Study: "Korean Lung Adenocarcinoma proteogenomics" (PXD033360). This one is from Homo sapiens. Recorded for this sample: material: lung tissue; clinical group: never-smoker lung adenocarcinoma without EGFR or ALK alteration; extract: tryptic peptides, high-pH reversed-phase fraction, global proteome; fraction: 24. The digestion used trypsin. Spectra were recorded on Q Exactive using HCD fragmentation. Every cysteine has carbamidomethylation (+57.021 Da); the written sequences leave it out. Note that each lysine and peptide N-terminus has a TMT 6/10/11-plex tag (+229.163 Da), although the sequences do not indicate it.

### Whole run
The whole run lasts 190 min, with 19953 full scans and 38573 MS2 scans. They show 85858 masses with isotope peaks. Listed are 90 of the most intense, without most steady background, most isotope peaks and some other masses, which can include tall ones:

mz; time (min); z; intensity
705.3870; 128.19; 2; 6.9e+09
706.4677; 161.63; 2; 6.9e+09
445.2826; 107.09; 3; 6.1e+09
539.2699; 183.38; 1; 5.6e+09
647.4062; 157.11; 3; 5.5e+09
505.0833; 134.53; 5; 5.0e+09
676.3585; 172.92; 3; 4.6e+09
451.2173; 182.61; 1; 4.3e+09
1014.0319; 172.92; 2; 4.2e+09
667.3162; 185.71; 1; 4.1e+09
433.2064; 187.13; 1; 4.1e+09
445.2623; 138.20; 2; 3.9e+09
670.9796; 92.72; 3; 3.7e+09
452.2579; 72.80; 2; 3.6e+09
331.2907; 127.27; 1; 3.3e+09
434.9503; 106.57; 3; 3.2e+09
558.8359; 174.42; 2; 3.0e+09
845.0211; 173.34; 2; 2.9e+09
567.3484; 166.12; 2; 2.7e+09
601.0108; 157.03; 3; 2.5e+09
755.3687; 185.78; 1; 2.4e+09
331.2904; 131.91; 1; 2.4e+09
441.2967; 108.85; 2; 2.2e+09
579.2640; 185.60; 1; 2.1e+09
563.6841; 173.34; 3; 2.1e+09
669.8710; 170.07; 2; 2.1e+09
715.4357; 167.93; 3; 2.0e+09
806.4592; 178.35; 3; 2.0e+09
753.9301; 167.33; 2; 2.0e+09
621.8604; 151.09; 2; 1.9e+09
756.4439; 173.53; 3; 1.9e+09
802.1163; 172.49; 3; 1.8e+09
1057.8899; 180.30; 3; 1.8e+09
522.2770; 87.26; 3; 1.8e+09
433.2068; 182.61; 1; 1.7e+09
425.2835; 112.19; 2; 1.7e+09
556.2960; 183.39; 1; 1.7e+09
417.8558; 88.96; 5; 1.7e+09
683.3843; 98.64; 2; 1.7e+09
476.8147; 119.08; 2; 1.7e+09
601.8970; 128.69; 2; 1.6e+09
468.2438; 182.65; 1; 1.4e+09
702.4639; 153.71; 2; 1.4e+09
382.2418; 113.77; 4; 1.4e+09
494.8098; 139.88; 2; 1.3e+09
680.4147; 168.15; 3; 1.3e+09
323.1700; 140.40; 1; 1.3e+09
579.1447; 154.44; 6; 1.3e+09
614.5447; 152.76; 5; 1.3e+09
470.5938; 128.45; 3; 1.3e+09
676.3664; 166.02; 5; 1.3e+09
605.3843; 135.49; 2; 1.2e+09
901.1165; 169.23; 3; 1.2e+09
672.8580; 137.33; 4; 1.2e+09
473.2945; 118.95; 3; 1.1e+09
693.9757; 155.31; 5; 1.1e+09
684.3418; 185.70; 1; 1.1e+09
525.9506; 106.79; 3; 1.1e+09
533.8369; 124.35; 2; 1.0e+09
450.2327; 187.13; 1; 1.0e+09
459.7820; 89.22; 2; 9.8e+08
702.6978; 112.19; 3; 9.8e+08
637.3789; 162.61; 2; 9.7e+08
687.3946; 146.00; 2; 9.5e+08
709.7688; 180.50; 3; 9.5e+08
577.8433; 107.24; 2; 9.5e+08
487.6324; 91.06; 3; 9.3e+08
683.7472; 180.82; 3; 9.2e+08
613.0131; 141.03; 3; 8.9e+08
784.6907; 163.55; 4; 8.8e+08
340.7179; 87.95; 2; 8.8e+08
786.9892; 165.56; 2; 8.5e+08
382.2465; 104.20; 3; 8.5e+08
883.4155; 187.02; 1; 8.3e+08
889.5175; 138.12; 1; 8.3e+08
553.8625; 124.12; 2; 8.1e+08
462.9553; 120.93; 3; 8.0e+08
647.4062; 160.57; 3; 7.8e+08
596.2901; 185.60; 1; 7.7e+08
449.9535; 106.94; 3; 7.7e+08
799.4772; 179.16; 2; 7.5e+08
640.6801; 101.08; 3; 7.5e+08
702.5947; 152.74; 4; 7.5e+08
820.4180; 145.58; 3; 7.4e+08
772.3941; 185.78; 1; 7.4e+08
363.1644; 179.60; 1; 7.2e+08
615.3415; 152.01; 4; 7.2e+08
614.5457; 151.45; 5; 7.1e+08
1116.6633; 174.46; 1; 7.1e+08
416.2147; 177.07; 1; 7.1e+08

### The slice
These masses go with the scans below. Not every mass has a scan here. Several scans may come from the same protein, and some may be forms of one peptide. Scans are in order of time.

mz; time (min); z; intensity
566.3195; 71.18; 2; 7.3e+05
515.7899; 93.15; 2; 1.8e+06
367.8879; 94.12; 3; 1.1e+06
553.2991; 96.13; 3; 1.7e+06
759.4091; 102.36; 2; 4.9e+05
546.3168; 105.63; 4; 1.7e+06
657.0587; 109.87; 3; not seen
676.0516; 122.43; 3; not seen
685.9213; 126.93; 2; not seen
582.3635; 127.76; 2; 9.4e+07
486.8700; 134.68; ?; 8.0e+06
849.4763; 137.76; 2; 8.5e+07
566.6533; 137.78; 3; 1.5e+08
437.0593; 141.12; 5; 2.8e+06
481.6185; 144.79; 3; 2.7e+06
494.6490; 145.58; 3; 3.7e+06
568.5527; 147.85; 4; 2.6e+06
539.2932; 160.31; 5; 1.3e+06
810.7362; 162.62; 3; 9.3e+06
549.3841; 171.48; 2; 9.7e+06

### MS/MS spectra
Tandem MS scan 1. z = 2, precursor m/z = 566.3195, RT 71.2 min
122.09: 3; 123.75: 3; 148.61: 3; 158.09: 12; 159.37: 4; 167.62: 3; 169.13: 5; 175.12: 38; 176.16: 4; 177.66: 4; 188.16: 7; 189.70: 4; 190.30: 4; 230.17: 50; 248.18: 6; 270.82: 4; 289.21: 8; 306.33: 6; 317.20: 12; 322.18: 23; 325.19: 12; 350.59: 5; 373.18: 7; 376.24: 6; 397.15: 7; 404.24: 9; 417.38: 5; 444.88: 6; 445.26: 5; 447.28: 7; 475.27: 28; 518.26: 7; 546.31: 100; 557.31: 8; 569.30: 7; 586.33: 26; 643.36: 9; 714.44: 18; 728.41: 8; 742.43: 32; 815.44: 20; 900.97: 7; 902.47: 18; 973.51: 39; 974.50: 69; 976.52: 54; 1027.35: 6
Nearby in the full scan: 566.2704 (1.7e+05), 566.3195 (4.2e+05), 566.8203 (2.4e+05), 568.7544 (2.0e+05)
Likeliest peptide: SSAAPVQSR
Assignment confidence: 99%
Protein: Protein transport protein Sec16A (SEC16A, O15027)
Assignments:
y1-NH3 158.09
y1 175.12
cleaved tag 230.17
a1 289.21
b1 317.20
int PVQ 325.19
y3-NH3 373.18
a2 376.24
b2 404.24
a3 447.28
b3 475.27
b4 546.31
precursor-H2O²⁺ 557.31
y5-NH3 569.30
y5 586.33
b5 643.36
a6 714.44
y7 728.41
b6 742.43
y8 815.44

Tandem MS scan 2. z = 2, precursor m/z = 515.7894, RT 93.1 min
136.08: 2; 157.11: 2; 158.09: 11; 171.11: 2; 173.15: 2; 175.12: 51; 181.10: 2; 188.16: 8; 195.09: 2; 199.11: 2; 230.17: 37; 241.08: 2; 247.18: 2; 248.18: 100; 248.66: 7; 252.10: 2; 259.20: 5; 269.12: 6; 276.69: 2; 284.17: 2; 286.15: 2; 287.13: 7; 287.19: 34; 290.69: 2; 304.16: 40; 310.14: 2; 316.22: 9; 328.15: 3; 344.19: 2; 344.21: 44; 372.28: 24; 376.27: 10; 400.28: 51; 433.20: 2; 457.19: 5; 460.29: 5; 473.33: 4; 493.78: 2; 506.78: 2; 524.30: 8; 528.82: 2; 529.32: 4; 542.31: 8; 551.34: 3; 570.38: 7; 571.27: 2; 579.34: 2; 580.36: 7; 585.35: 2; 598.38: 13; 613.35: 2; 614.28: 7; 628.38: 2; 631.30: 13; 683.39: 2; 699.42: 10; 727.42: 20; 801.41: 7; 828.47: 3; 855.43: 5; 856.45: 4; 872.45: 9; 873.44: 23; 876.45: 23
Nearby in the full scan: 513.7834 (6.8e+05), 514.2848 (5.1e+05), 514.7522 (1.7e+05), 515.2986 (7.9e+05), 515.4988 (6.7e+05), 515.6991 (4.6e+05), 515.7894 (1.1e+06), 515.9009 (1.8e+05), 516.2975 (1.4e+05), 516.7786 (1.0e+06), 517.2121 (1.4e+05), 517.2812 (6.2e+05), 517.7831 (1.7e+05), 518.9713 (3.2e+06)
Likeliest peptide: GLPTEER
Assignment confidence: 98%
Protein: PDZ domain-containing protein 8 (PDZD8, Q8NEN9)
Assignments:
y1-H2O 157.11
y1-NH3 158.09
int PT-CO 171.11
y1 175.12
int PT-H2O 181.10
int PT 199.11
cleaved tag 230.17
a1 259.20
y2-H2O 286.15
y2-NH3 287.13
b1 287.19
y2 304.16
int PTE-H2O 310.14
int PTE 328.15
a2 372.28
b2 400.28
y3 433.20
int PTEE 457.19
precursor-H2O²⁺ 506.78
a4 570.38
b4-H2O 580.36
b4 598.38
y5-NH3 614.28
y5 631.30
a5 699.42
b5 727.42

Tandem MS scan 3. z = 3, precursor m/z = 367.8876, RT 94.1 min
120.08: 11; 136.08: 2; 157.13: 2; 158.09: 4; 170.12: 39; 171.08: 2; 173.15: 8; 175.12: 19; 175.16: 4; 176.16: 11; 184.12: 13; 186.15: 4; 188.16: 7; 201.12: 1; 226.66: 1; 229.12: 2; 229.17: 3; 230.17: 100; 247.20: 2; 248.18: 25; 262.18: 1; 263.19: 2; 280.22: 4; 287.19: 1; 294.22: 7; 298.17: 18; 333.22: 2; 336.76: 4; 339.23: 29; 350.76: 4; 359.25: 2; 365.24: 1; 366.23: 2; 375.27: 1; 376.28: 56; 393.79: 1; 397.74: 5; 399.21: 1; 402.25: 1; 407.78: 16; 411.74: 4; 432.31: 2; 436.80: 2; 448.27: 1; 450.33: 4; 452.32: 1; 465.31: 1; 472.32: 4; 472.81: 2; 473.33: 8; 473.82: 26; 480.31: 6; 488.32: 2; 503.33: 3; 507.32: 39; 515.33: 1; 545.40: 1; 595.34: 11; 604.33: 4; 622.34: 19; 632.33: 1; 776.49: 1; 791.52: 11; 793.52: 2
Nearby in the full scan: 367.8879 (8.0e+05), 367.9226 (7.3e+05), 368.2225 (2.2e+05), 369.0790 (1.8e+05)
Likeliest peptide: unidentified

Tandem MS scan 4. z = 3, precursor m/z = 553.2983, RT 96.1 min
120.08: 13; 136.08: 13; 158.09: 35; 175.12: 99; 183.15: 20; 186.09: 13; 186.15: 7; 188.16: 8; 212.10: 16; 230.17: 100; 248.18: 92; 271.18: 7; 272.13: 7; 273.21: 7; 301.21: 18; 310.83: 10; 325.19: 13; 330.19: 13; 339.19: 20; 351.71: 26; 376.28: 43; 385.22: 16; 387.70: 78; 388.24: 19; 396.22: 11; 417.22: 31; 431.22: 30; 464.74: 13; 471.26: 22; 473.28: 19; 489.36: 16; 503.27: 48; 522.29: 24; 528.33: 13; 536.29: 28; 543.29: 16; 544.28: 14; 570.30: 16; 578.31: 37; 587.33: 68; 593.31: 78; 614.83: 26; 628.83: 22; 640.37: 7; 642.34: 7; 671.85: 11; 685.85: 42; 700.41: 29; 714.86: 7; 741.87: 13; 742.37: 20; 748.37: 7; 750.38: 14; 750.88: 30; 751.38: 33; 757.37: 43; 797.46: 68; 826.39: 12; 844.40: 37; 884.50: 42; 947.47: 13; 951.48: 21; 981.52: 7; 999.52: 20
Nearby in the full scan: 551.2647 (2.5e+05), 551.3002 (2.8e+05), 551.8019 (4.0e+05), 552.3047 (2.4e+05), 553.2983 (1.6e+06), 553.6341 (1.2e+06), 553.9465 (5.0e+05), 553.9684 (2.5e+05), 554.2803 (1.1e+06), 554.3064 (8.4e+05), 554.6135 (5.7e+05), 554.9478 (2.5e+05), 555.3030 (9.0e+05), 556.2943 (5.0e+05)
Likeliest peptide: ASDRDSPINANLR
Assignment confidence: 99%
Protein: Cadherin EGF LAG seven-pass G-type receptor 1 (CELSR1, Q9NYQ6)
Assignments:
y1-NH3 158.09
y1 175.12
int NA 186.09
cleaved tag 230.17
y2-NH3 271.18
int DR 272.13
a1 273.21
b1 301.21
int PIN 325.19
b4²⁺ 330.19
y3-NH3 385.22
b5²⁺ 387.70
b2 388.24
int PINA 396.22
b6²⁺ 431.22
y4 473.28
b3 503.27
b8²⁺ 536.29
y5-NH3 570.30
y10²⁺ 578.31
y5 587.33
b9²⁺ 593.31
b10²⁺ 628.83
b4-NH3 642.34
b11²⁺ 685.85
y6 700.41
b5-NH3 757.37
y7 797.46
b6-NH3 844.40
y8 884.50
y9 999.52

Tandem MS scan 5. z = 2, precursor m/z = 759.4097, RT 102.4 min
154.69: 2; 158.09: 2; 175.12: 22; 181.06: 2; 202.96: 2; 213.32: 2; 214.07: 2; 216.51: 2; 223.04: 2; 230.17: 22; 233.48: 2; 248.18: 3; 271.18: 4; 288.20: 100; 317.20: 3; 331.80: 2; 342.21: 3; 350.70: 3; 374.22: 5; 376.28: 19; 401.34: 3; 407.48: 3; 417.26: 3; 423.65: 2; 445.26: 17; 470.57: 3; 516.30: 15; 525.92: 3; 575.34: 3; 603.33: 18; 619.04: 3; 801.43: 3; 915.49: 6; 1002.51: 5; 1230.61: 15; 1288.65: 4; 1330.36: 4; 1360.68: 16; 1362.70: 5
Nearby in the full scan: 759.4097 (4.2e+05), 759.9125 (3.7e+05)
Likeliest peptide: SGAASPTGSAVDIR
Assignment confidence: 99%
Protein: Neuroblast differentiation-associated protein AHNAK (AHNAK, Q09666)
Assignments:
y1-NH3 158.09
y1 175.12
cleaved tag 230.17
y2-NH3 271.18
y2 288.20
b1 317.20
b2 374.22
a3 417.26
b3 445.26
b4 516.30
a5 575.34
b5 603.33
b7 801.43
y9 915.49
b12 1230.61

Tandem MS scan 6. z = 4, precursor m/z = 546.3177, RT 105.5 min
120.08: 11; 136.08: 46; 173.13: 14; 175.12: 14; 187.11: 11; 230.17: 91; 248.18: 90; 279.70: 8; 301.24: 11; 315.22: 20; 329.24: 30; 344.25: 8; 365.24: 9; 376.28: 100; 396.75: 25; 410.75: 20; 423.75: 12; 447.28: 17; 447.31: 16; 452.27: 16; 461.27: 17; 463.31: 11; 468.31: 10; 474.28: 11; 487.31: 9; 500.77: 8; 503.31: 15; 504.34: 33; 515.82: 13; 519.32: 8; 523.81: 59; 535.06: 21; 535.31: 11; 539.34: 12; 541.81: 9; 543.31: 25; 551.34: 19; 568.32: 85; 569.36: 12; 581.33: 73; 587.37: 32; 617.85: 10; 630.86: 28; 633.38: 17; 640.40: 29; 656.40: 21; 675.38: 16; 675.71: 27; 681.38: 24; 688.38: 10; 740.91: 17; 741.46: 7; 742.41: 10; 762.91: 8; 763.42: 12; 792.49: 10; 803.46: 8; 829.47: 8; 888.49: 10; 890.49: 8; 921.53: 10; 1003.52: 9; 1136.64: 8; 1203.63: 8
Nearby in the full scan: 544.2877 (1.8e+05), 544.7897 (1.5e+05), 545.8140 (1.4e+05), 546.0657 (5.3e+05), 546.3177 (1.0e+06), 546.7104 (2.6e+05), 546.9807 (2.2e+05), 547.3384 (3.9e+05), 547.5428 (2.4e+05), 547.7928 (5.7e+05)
Likeliest peptide: RVTAYTVDVTGREGAK isolated at M+1
Assignment confidence: 98%
Protein: Neuroblast differentiation-associated protein AHNAK (AHNAK, Q09666)
Assignments:
imm. Y 136.08
cleaved tag 230.17
y1 376.28
b5²⁺ 410.75
y6²⁺ 423.75
y2 447.31
b6-H2O²⁺ 452.27
b6²⁺ 461.27
b2-NH3 468.31
y7²⁺ 474.28
y3-NH3 487.31
y3 504.34
y8²⁺ 523.81
precursor-NH3⁴⁺ 541.81
b8²⁺ 568.32
b3-NH3 569.36
y9²⁺ 581.33
b9²⁺ 617.85
y10²⁺ 630.86
y4 633.38
b4-NH3 640.40
y11²⁺ 681.38
y12²⁺ 762.91
y12²⁺+i 763.42
b5-NH3 803.46
y6-NH3 829.47
b6 921.53

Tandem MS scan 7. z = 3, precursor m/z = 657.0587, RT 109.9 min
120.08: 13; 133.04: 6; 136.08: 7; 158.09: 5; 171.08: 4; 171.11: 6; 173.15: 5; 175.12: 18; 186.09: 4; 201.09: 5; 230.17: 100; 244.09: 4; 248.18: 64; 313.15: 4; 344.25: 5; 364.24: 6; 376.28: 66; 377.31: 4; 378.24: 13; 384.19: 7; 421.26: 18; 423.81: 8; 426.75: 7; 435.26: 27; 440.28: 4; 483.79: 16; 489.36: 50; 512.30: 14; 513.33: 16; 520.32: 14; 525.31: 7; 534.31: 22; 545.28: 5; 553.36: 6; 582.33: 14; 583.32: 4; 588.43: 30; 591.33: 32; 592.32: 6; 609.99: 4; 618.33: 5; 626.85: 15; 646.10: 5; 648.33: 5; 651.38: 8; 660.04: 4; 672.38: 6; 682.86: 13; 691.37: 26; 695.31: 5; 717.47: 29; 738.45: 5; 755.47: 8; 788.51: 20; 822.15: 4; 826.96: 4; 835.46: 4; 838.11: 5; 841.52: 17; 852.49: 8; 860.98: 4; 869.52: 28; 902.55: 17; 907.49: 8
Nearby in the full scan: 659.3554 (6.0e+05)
Likeliest peptide: RALGQNPTNAEVLK
Assignment confidence: 99%
Protein: Myosin light polypeptide 6 (MYL6, P60660) (or a close relative)
Assignments:
int GQ-CO 158.09
int LG 171.11
int GQ 186.09
int AE 201.09
cleaved tag 230.17
int NPT 313.15
y1 376.28
b5²⁺ 378.24
int PTNA 384.19
b6-NH3²⁺ 426.75
b6²⁺ 435.26
b2-NH3 440.28
b7²⁺ 483.79
y2 489.36
b8-H2O²⁺ 525.31
b8²⁺ 534.31
b3-NH3 553.36
b9-H2O²⁺ 582.33
y3 588.43
b9²⁺ 591.33
b10-NH3²⁺ 618.33
b10²⁺ 626.85
precursor-NH3³⁺ 651.38
b11-NH3²⁺ 682.86
b11²⁺ 691.37
y4 717.47
b5-NH3 738.45
b5 755.47
y5 788.51
a6 841.52
b6-NH3 852.49
b6 869.52
y6 902.55

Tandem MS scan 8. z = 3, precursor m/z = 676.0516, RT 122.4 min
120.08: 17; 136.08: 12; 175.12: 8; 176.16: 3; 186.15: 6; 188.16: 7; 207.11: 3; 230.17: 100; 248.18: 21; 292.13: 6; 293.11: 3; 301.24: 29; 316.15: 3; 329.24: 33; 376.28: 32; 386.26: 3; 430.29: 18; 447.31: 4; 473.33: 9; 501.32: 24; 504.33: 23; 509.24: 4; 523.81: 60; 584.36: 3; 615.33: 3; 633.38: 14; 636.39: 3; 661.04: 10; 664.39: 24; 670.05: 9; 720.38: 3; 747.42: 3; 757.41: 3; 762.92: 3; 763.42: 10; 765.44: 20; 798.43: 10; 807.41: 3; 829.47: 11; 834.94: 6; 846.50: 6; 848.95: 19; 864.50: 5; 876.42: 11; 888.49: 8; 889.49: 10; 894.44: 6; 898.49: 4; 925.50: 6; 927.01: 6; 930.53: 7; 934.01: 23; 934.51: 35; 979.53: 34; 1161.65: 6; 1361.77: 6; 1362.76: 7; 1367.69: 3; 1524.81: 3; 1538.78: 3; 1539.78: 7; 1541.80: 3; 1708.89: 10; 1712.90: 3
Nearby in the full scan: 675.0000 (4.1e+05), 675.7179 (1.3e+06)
Likeliest peptide: VTAYTVDVTGREGAK isolated at M+1
Assignment confidence: 99%
Protein: Neuroblast differentiation-associated protein AHNAK (AHNAK, Q09666)
Assignments:
imm. Y 136.08
cleaved tag 230.17
a1 301.24
int TVD 316.15
b1 329.24
y1 376.28
b2 430.29
y2 447.31
a3 473.33
b3 501.32
y3 504.33
y8²⁺ 523.81
y4 633.38
a4 636.39
b4 664.39
b5-H2O 747.42
y12²⁺ 762.92
y12²⁺+i 763.42
b5 765.44
y13²⁺ 798.43
y6-NH3 829.47
y6 846.50
y14²⁺ 848.95
b6 864.50
y7-NH3 930.53
b7 979.53
y9 1161.65
y11 1361.77
y11+i 1362.76
y12 1524.81

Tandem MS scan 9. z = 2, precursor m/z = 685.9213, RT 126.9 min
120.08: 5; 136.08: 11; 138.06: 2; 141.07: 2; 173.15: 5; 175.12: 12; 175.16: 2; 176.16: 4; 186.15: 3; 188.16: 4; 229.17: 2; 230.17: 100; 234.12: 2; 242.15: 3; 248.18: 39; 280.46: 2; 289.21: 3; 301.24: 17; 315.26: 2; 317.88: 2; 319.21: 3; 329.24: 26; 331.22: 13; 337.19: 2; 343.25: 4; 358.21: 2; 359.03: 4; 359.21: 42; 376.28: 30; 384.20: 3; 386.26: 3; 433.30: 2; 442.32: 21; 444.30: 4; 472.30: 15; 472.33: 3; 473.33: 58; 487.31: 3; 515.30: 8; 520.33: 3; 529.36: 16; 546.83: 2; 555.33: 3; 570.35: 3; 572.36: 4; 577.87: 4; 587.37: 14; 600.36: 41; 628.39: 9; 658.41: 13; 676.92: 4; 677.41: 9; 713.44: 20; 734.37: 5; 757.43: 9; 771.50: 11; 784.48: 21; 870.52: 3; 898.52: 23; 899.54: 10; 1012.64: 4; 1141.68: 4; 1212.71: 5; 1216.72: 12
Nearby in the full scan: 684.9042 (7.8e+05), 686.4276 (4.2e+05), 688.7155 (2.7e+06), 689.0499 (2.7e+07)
Likeliest peptide: IEQLANPK
Assignment confidence: 99%
Protein: Sodium- and chloride-dependent transporter XTRP3 (SLC6A20, Q9NP91)
Assignments:
cleaved tag 230.17
a1 315.26
b1 343.25
y1 376.28
a2 444.30
b2 472.30
y2 473.33
y3-NH3 570.35
a3 572.36
y3 587.37
b3 600.36
y4 658.41
precursor-H2O²⁺ 676.92
precursor-NH3²⁺ 677.41
b4 713.44
y5 771.50
b5 784.48
b6 898.52

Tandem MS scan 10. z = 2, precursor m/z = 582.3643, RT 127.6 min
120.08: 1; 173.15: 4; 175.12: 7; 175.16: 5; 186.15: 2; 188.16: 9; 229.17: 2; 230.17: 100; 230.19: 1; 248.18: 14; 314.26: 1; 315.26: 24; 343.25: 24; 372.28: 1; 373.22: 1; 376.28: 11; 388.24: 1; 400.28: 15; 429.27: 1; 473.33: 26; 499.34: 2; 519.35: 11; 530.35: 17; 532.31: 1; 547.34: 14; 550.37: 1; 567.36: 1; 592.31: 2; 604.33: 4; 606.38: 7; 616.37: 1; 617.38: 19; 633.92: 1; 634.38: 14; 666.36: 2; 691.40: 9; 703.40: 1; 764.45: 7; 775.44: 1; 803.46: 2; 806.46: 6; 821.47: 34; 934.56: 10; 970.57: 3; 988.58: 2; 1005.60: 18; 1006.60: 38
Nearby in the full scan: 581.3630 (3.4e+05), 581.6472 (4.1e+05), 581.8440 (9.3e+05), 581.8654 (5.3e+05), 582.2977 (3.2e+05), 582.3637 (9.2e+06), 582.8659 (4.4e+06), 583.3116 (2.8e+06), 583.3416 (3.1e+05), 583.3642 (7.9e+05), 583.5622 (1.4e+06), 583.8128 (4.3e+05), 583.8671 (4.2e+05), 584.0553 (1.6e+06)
Likeliest peptide: IGFSGPK
Assignment confidence: 99%
Protein: Neuroblast differentiation-associated protein AHNAK (AHNAK, Q09666)
Assignments:
imm. F 120.08
cleaved tag 230.17
a1 315.26
b1 343.25
a2 372.28
y1 376.28
b2 400.28
y2 473.33
a3 519.35
y3 530.35
b3 547.34
a4 606.38
b4-H2O 616.37
y4 617.38
b4 634.38
b5 691.40
y5 764.45
y6-H2O 803.46
y6 821.47

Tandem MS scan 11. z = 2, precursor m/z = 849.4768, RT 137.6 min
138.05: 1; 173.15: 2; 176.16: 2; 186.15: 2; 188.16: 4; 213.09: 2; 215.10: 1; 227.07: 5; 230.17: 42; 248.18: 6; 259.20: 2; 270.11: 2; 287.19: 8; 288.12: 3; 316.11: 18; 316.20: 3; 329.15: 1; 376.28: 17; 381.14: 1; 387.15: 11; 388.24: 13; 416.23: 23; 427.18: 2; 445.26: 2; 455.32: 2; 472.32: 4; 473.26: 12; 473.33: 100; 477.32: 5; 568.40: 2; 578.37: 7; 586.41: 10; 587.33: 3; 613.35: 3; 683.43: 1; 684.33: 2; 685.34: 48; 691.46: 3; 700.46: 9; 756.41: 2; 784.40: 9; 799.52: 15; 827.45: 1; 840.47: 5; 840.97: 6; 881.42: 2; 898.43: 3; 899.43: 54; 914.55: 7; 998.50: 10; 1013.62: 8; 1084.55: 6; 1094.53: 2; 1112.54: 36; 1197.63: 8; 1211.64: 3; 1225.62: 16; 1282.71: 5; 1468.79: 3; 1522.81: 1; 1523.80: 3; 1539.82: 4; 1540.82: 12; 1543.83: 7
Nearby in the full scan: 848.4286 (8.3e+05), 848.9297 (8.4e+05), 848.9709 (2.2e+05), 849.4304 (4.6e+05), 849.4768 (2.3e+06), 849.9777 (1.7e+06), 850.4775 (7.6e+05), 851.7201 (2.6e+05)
Likeliest peptide: GEGPDVDVNLPK
Assignment confidence: 99%
Protein: Neuroblast differentiation-associated protein AHNAK (AHNAK, Q09666)
Assignments:
int PD 213.09
int DV 215.10
cleaved tag 230.17
a1 259.20
int GPD 270.11
b1 287.19
int DVN 329.15
y1 376.28
a2 388.24
b2 416.23
int PDVD 427.18
a3 445.26
y2-H2O 455.32
b3 473.26
y2 473.33
y3-H2O 568.40
y3 586.41
y9²⁺ 613.35
y4-NH3 683.43
b5 685.34
y4 700.46
a6 756.41
b6 784.40
y5 799.52
precursor-H2O²⁺ 840.47
precursor-NH3²⁺ 840.97
b7-H2O 881.42
b7 899.43
y6 914.55
b8 998.50
y7 1013.62
a9 1084.55
b9-H2O 1094.53
b9 1112.54
a10 1197.63
b10 1225.62
y10 1282.71

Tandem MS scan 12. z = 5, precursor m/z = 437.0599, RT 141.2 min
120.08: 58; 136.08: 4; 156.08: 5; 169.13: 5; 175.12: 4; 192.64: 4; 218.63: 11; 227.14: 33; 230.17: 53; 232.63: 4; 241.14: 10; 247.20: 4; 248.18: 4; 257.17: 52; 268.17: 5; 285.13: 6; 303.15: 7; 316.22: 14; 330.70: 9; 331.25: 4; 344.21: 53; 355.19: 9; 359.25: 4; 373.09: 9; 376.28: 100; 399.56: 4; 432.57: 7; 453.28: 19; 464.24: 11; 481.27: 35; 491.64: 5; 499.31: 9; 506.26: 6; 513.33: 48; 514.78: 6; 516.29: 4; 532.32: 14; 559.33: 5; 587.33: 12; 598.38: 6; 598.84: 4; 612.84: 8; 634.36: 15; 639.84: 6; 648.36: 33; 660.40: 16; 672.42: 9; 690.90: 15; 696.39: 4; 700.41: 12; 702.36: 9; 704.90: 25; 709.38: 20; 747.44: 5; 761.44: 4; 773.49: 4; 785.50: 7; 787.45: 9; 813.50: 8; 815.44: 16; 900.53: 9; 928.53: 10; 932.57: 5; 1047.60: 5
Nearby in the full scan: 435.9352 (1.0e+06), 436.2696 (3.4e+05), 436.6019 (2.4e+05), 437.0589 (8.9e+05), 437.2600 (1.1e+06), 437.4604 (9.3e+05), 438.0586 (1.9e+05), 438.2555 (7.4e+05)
Likeliest peptide: NHLDYRPVALLFHK
Assignment confidence: 99%
Protein: Phosphatidylinositol 3,4,5-trisphosphate 3-phosphatase and dual-specificity protein phosphatase PTEN (PTEN, P60484)
Assignments:
imm. F 120.08
imm. Y 136.08
cleaved tag 230.17
b2-NH3²⁺ 232.63
b2²⁺ 241.14
y2²⁺ 257.17
int PVA 268.17
int FH 285.13
a1 316.22
y3²⁺ 330.70
b1 344.21
b4²⁺ 355.19
y1-NH3 359.25
y1 376.28
b9³⁺ 432.57
a2 453.28
b2-NH3 464.24
b2 481.27
y10³⁺ 491.64
b6-NH3²⁺ 506.26
y2 513.33
b6²⁺ 514.78
int YRPV 516.29
b8²⁺ 612.84
b9-NH3²⁺ 639.84
b9²⁺ 648.36
y3 660.40
b10-NH3²⁺ 696.39
b10²⁺ 704.90
b4 709.38
b11²⁺ 761.44
y4 773.49

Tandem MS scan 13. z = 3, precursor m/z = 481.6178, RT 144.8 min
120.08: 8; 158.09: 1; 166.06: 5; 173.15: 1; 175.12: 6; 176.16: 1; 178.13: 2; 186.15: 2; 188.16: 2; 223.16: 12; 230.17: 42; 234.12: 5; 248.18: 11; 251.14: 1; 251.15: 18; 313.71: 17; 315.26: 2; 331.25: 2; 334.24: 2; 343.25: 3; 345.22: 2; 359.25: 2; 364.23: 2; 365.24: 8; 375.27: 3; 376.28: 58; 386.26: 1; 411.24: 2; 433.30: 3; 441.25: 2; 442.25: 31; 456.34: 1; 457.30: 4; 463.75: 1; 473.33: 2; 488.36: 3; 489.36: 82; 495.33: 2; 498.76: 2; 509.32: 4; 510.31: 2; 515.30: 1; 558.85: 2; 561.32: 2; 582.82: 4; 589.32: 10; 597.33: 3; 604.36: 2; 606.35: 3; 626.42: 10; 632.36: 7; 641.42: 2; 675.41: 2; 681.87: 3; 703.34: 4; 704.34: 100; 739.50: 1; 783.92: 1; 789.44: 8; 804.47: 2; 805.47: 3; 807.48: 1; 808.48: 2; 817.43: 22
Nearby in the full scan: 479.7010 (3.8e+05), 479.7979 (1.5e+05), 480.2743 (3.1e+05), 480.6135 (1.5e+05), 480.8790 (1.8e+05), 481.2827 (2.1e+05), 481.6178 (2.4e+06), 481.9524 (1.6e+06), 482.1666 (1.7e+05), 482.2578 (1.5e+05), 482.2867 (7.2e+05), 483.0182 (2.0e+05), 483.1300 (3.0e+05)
Likeliest peptide: PDFDLHLK
Assignment confidence: 99%
Protein: Neuroblast differentiation-associated protein AHNAK (AHNAK, Q09666)
Assignments:
imm. F 120.08
int LH-CO 223.16
cleaved tag 230.17
int LH 251.15
y3²⁺ 313.71
y1-NH3 359.25
int LHL 364.23
y1 376.28
b2 442.25
y2 489.36
a3 561.32
b3 589.32
y3 626.42
b4 704.34
y4 739.50
a5 789.44
b5 817.43

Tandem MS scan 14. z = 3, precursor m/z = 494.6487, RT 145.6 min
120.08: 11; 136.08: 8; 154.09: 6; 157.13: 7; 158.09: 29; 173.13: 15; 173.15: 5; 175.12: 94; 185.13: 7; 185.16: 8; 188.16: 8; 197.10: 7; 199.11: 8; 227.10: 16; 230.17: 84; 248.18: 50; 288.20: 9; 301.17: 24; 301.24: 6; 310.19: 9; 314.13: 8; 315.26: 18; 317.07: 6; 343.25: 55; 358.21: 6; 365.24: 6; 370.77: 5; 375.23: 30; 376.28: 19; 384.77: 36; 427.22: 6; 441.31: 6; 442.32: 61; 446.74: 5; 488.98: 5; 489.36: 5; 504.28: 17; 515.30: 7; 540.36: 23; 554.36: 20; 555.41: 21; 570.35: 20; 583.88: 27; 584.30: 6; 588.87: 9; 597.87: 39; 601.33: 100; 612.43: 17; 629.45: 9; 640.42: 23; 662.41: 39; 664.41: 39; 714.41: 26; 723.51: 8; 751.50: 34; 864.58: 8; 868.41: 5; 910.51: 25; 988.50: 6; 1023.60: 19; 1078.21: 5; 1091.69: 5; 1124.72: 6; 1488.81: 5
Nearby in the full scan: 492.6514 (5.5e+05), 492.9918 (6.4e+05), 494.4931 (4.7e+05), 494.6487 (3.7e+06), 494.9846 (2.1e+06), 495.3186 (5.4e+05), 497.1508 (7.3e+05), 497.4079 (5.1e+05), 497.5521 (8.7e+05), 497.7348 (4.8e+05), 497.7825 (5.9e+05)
Likeliest peptide: LVLGRLPESLR
Assignment confidence: 99%
Protein: Tuberin (TSC2, P49815)
Assignments:
y1-NH3 158.09
y1 175.12
int PE-CO 199.11
int PE 227.10
cleaved tag 230.17
y2 288.20
y5²⁺ 301.17
int PES 314.13
a1 315.26
b1 343.25
y3-NH3 358.21
y3 375.23
b5²⁺ 384.77
int LPES 427.22
b6²⁺ 441.31
b2 442.32
precursor-NH3³⁺ 488.98
y4 504.28
b8²⁺ 554.36
b3 555.41
y10²⁺ 570.35
y5-NH3 584.30
b9-H2O²⁺ 588.87
b9²⁺ 597.87
y5 601.33
b4 612.43
y6 714.41
b5-NH3 751.50
b6-NH3 864.58
y8-NH3 910.51
y9-NH3 1023.60

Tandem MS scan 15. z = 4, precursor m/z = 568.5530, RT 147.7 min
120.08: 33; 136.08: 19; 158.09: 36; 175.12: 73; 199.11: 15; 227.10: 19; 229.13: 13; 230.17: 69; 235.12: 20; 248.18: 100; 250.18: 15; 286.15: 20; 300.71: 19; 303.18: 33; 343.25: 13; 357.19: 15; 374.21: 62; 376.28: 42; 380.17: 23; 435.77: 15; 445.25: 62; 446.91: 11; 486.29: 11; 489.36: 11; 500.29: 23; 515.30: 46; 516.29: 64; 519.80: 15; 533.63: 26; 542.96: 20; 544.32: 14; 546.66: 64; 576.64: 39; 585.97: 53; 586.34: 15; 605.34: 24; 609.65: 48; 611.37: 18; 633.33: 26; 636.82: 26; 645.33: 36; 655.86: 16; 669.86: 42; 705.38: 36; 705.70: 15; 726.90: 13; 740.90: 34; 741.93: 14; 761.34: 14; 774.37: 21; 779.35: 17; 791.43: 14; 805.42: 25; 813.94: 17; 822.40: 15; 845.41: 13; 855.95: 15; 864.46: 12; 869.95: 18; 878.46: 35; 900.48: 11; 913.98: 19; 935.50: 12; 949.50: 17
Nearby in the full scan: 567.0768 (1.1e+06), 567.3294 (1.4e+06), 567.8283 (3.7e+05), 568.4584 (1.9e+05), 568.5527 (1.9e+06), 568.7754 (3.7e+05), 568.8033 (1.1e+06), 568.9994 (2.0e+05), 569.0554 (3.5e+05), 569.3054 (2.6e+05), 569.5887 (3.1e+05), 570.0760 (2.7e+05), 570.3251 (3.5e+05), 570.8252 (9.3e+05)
Likeliest peptide: LRELEEAREAAEEAAAGAR
Assignment confidence: 99%
Protein: KN motif and ankyrin repeat domain-containing protein 3 (KANK3, Q6NY19)
Assignments:
y1-NH3 158.09
y1 175.12
y2-NH3 229.13
cleaved tag 230.17
b2²⁺ 250.18
y3-NH3 286.15
y3 303.18
b1 343.25
y4-NH3 357.19
y4 374.21
b5²⁺ 435.77
y5 445.25
b6²⁺ 500.29
y6 516.29
b12³⁺ 542.96
b13³⁺ 585.97
b8-NH3²⁺ 605.34
b14³⁺ 609.65
b3-NH3 611.37
b15³⁺ 633.33
y13²⁺ 636.82
y7 645.33
b9-NH3²⁺ 669.86
b10-NH3²⁺ 705.38
b11-NH3²⁺ 740.90
y8 774.37
b12-NH3²⁺ 805.42
b12²⁺ 813.94
y16²⁺ 822.40
y9 845.41
b13-NH3²⁺ 869.95
b13²⁺ 878.46
b14²⁺ 913.98
b15²⁺ 949.50

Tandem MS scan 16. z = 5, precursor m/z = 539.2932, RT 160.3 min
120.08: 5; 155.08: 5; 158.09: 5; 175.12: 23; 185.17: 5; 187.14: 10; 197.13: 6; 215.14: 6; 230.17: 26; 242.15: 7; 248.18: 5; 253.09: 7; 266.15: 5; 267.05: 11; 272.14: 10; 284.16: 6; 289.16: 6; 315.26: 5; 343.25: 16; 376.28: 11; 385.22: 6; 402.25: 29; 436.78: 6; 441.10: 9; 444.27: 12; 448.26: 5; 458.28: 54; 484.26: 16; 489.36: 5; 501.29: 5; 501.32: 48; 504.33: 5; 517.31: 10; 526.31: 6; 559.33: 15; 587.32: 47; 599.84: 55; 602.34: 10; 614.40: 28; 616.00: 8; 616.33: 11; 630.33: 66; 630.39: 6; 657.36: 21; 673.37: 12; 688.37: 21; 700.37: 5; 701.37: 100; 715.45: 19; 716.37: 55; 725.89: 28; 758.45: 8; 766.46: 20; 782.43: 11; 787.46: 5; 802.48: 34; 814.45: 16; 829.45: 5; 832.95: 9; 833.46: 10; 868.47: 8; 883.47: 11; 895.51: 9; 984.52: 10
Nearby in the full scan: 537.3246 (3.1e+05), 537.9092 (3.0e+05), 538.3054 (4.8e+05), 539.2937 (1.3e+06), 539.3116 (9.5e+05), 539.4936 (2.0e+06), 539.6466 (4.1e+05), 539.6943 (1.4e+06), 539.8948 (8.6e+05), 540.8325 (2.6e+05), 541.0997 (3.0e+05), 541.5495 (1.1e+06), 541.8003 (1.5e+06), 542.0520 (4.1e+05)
Likeliest peptide: LDEELQATLHDFRHQILQTR
Assignment confidence: 99%
Protein: Pulmonary surfactant-associated protein A1 (SFTPA1, Q8IWL2) (or a close relative)
Assignments:
imm. F 120.08
y1-NH3 158.09
y1 175.12
int TL-CO 187.14
int TL-H2O 197.13
int TL 215.14
cleaved tag 230.17
int LQ 242.15
int HD 253.09
a1 315.26
b1 343.25
y7²⁺ 448.26
b2 458.28
y11³⁺ 484.26
y4 517.31
y8²⁺ 526.31
a3 559.33
b3 587.32
y9²⁺ 599.84
y5 630.39
y10²⁺ 657.36
a4 688.37
b4 716.37
y11²⁺ 725.89
y6 758.45
y12²⁺ 782.43
b5 829.45
y13²⁺ 832.95
y13²⁺+i 833.46
y14²⁺ 868.47
y7 895.51

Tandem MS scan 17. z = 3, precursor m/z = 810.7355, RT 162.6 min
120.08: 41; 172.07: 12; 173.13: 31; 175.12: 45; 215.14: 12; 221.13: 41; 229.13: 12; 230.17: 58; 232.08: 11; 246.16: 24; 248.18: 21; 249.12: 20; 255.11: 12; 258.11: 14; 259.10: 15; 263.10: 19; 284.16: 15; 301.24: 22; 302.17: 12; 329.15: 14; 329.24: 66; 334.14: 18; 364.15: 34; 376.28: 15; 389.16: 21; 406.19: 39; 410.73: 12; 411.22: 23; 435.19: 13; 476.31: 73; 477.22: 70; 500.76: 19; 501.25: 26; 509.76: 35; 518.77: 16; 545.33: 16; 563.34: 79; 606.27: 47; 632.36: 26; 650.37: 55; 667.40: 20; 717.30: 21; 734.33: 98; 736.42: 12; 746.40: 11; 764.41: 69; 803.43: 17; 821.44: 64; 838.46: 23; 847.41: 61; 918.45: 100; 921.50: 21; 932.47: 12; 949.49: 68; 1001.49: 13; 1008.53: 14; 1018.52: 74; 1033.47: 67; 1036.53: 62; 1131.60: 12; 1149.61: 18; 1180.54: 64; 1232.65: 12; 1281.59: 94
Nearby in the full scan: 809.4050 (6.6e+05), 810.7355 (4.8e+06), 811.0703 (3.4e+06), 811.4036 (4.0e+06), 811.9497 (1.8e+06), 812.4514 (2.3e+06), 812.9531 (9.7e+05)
Likeliest peptide: VFSSNGQSITFDAIQEACAR
Assignment confidence: 99%
Protein: Pulmonary surfactant-associated protein A1 (SFTPA1, Q8IWL2) (or a close relative)
Assignments:
imm. F 120.08
int NG 172.07
y1 175.12
int IT 215.14
int TF-CO 221.13
y2-NH3 229.13
cleaved tag 230.17
int AC 232.08
y2 246.16
int TF 249.12
int QE 258.11
int SNG 259.10
int FD 263.10
int SIT-H2O 284.16
a1 301.24
int SIT 302.17
int QEA 329.15
b1 329.24
int FDA 334.14
int TFD 364.15
y3-NH3 389.16
y3 406.19
int TFDA 435.19
b2 476.31
y4 477.22
b3-H2O 545.33
b3 563.34
y5 606.27
b4-H2O 632.36
b4 650.37
y6-NH3 717.30
y6 734.33
a5 736.42
b5-H2O 746.40
b5 764.41
b6-H2O 803.43
b6 821.44
y7 847.41
y8 918.45
a7 921.50
b7-NH3 932.47
b7 949.49
a8 1008.53
b8-H2O 1018.52
y9 1033.47
b8 1036.53
b9-H2O 1131.60
b9 1149.61
y10 1180.54
b10-H2O 1232.65
y11 1281.59

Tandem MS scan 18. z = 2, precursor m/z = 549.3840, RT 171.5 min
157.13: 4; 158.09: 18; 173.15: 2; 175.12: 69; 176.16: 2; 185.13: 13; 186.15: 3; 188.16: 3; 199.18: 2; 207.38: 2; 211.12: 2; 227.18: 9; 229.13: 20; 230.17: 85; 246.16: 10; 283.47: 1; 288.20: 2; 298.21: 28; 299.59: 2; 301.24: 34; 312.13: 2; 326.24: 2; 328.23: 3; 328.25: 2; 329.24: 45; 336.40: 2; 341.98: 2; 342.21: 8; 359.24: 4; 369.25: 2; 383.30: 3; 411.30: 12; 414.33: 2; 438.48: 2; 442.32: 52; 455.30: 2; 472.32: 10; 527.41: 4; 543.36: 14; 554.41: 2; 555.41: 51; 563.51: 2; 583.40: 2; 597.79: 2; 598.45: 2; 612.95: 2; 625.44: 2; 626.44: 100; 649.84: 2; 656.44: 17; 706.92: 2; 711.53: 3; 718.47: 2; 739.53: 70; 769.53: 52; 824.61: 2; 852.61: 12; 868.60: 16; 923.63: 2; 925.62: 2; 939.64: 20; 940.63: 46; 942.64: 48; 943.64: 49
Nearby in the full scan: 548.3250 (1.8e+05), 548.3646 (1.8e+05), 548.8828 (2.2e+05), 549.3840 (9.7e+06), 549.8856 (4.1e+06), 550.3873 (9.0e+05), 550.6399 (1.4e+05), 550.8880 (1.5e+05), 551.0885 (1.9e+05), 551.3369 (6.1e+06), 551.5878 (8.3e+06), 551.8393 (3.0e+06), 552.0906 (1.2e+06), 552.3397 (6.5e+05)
Likeliest peptide: VLIALLAR
Assignment confidence: 99%
Protein: Procollagen galactosyltransferase 1 (COLGALT1, Q8NBJ5)
Assignments:
int IA-CO 157.13
y1-NH3 158.09
y1 175.12
int IA 185.13
int LI-CO 199.18
int LI 227.18
y2-NH3 229.13
cleaved tag 230.17
y2 246.16
int LIA 298.21
a1 301.24
b1 329.24
y3-NH3 342.21
y3 359.24
int ALLA 369.25
int LIAL 411.30
a2 414.33
b2 442.32
y4-NH3 455.30
y4 472.32
a3 527.41
y5 543.36
b3 555.41
a4 598.45
b4 626.44
y6 656.44
a5 711.53
b5 739.53
y7 769.53
a6 824.61
b6 852.61

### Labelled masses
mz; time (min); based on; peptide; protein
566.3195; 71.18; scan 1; SSAAPVQSR; SEC16A
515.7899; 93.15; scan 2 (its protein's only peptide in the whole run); GLPTEER; PDZD8 (rests on one peptide)
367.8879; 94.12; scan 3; unassigned; -
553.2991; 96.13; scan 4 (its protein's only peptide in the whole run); ASDRDSPINANLR; CELSR1 (rests on one peptide)
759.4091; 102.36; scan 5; SGAASPTGSAVDIR; AHNAK
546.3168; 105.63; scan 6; RVTAYTVDVTGREGAK isolated at M+1; AHNAK
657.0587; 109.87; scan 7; RALGQNPTNAEVLK; MYL6 (or a close relative)
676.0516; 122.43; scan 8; VTAYTVDVTGREGAK isolated at M+1; AHNAK
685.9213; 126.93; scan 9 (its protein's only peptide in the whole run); IEQLANPK; SLC6A20 (rests on one peptide)
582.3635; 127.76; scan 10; IGFSGPK; AHNAK
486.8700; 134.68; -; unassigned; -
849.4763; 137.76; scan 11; GEGPDVDVNLPK; AHNAK
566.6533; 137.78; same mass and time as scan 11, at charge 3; GEGPDVDVNLPK; AHNAK
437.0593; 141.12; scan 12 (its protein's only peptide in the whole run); NHLDYRPVALLFHK; PTEN (rests on one peptide)
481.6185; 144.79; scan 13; PDFDLHLK; AHNAK
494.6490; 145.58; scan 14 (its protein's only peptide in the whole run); LVLGRLPESLR; TSC2 (rests on one peptide)
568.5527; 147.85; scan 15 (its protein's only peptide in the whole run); LRELEEAREAAEEAAAGAR; KANK3 (rests on one peptide)
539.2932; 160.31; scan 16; LDEELQATLHDFRHQILQTR; SFTPA1 (or a close relative)
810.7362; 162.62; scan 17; VFSSNGQSITFDAIQEACAR; SFTPA1 (or a close relative)
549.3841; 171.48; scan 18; VLIALLAR; COLGALT1

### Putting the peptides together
- Scans 5, 6, 8, 10, 11 and 13: 6 peptides of Neuroblast differentiation-associated protein AHNAK (AHNAK, Q09666). These scans cover residues 156-171, 212-225, 2582-2589, 2781-2792 and 4930-4936 of its 5890 residues.
- Scans 16 and 17: 2 peptides of Pulmonary surfactant-associated protein A1 (SFTPA1, Q8IWL2). These scans cover residues 103-122 and 138-157 of its 248 residues. Each could also come from a close relative.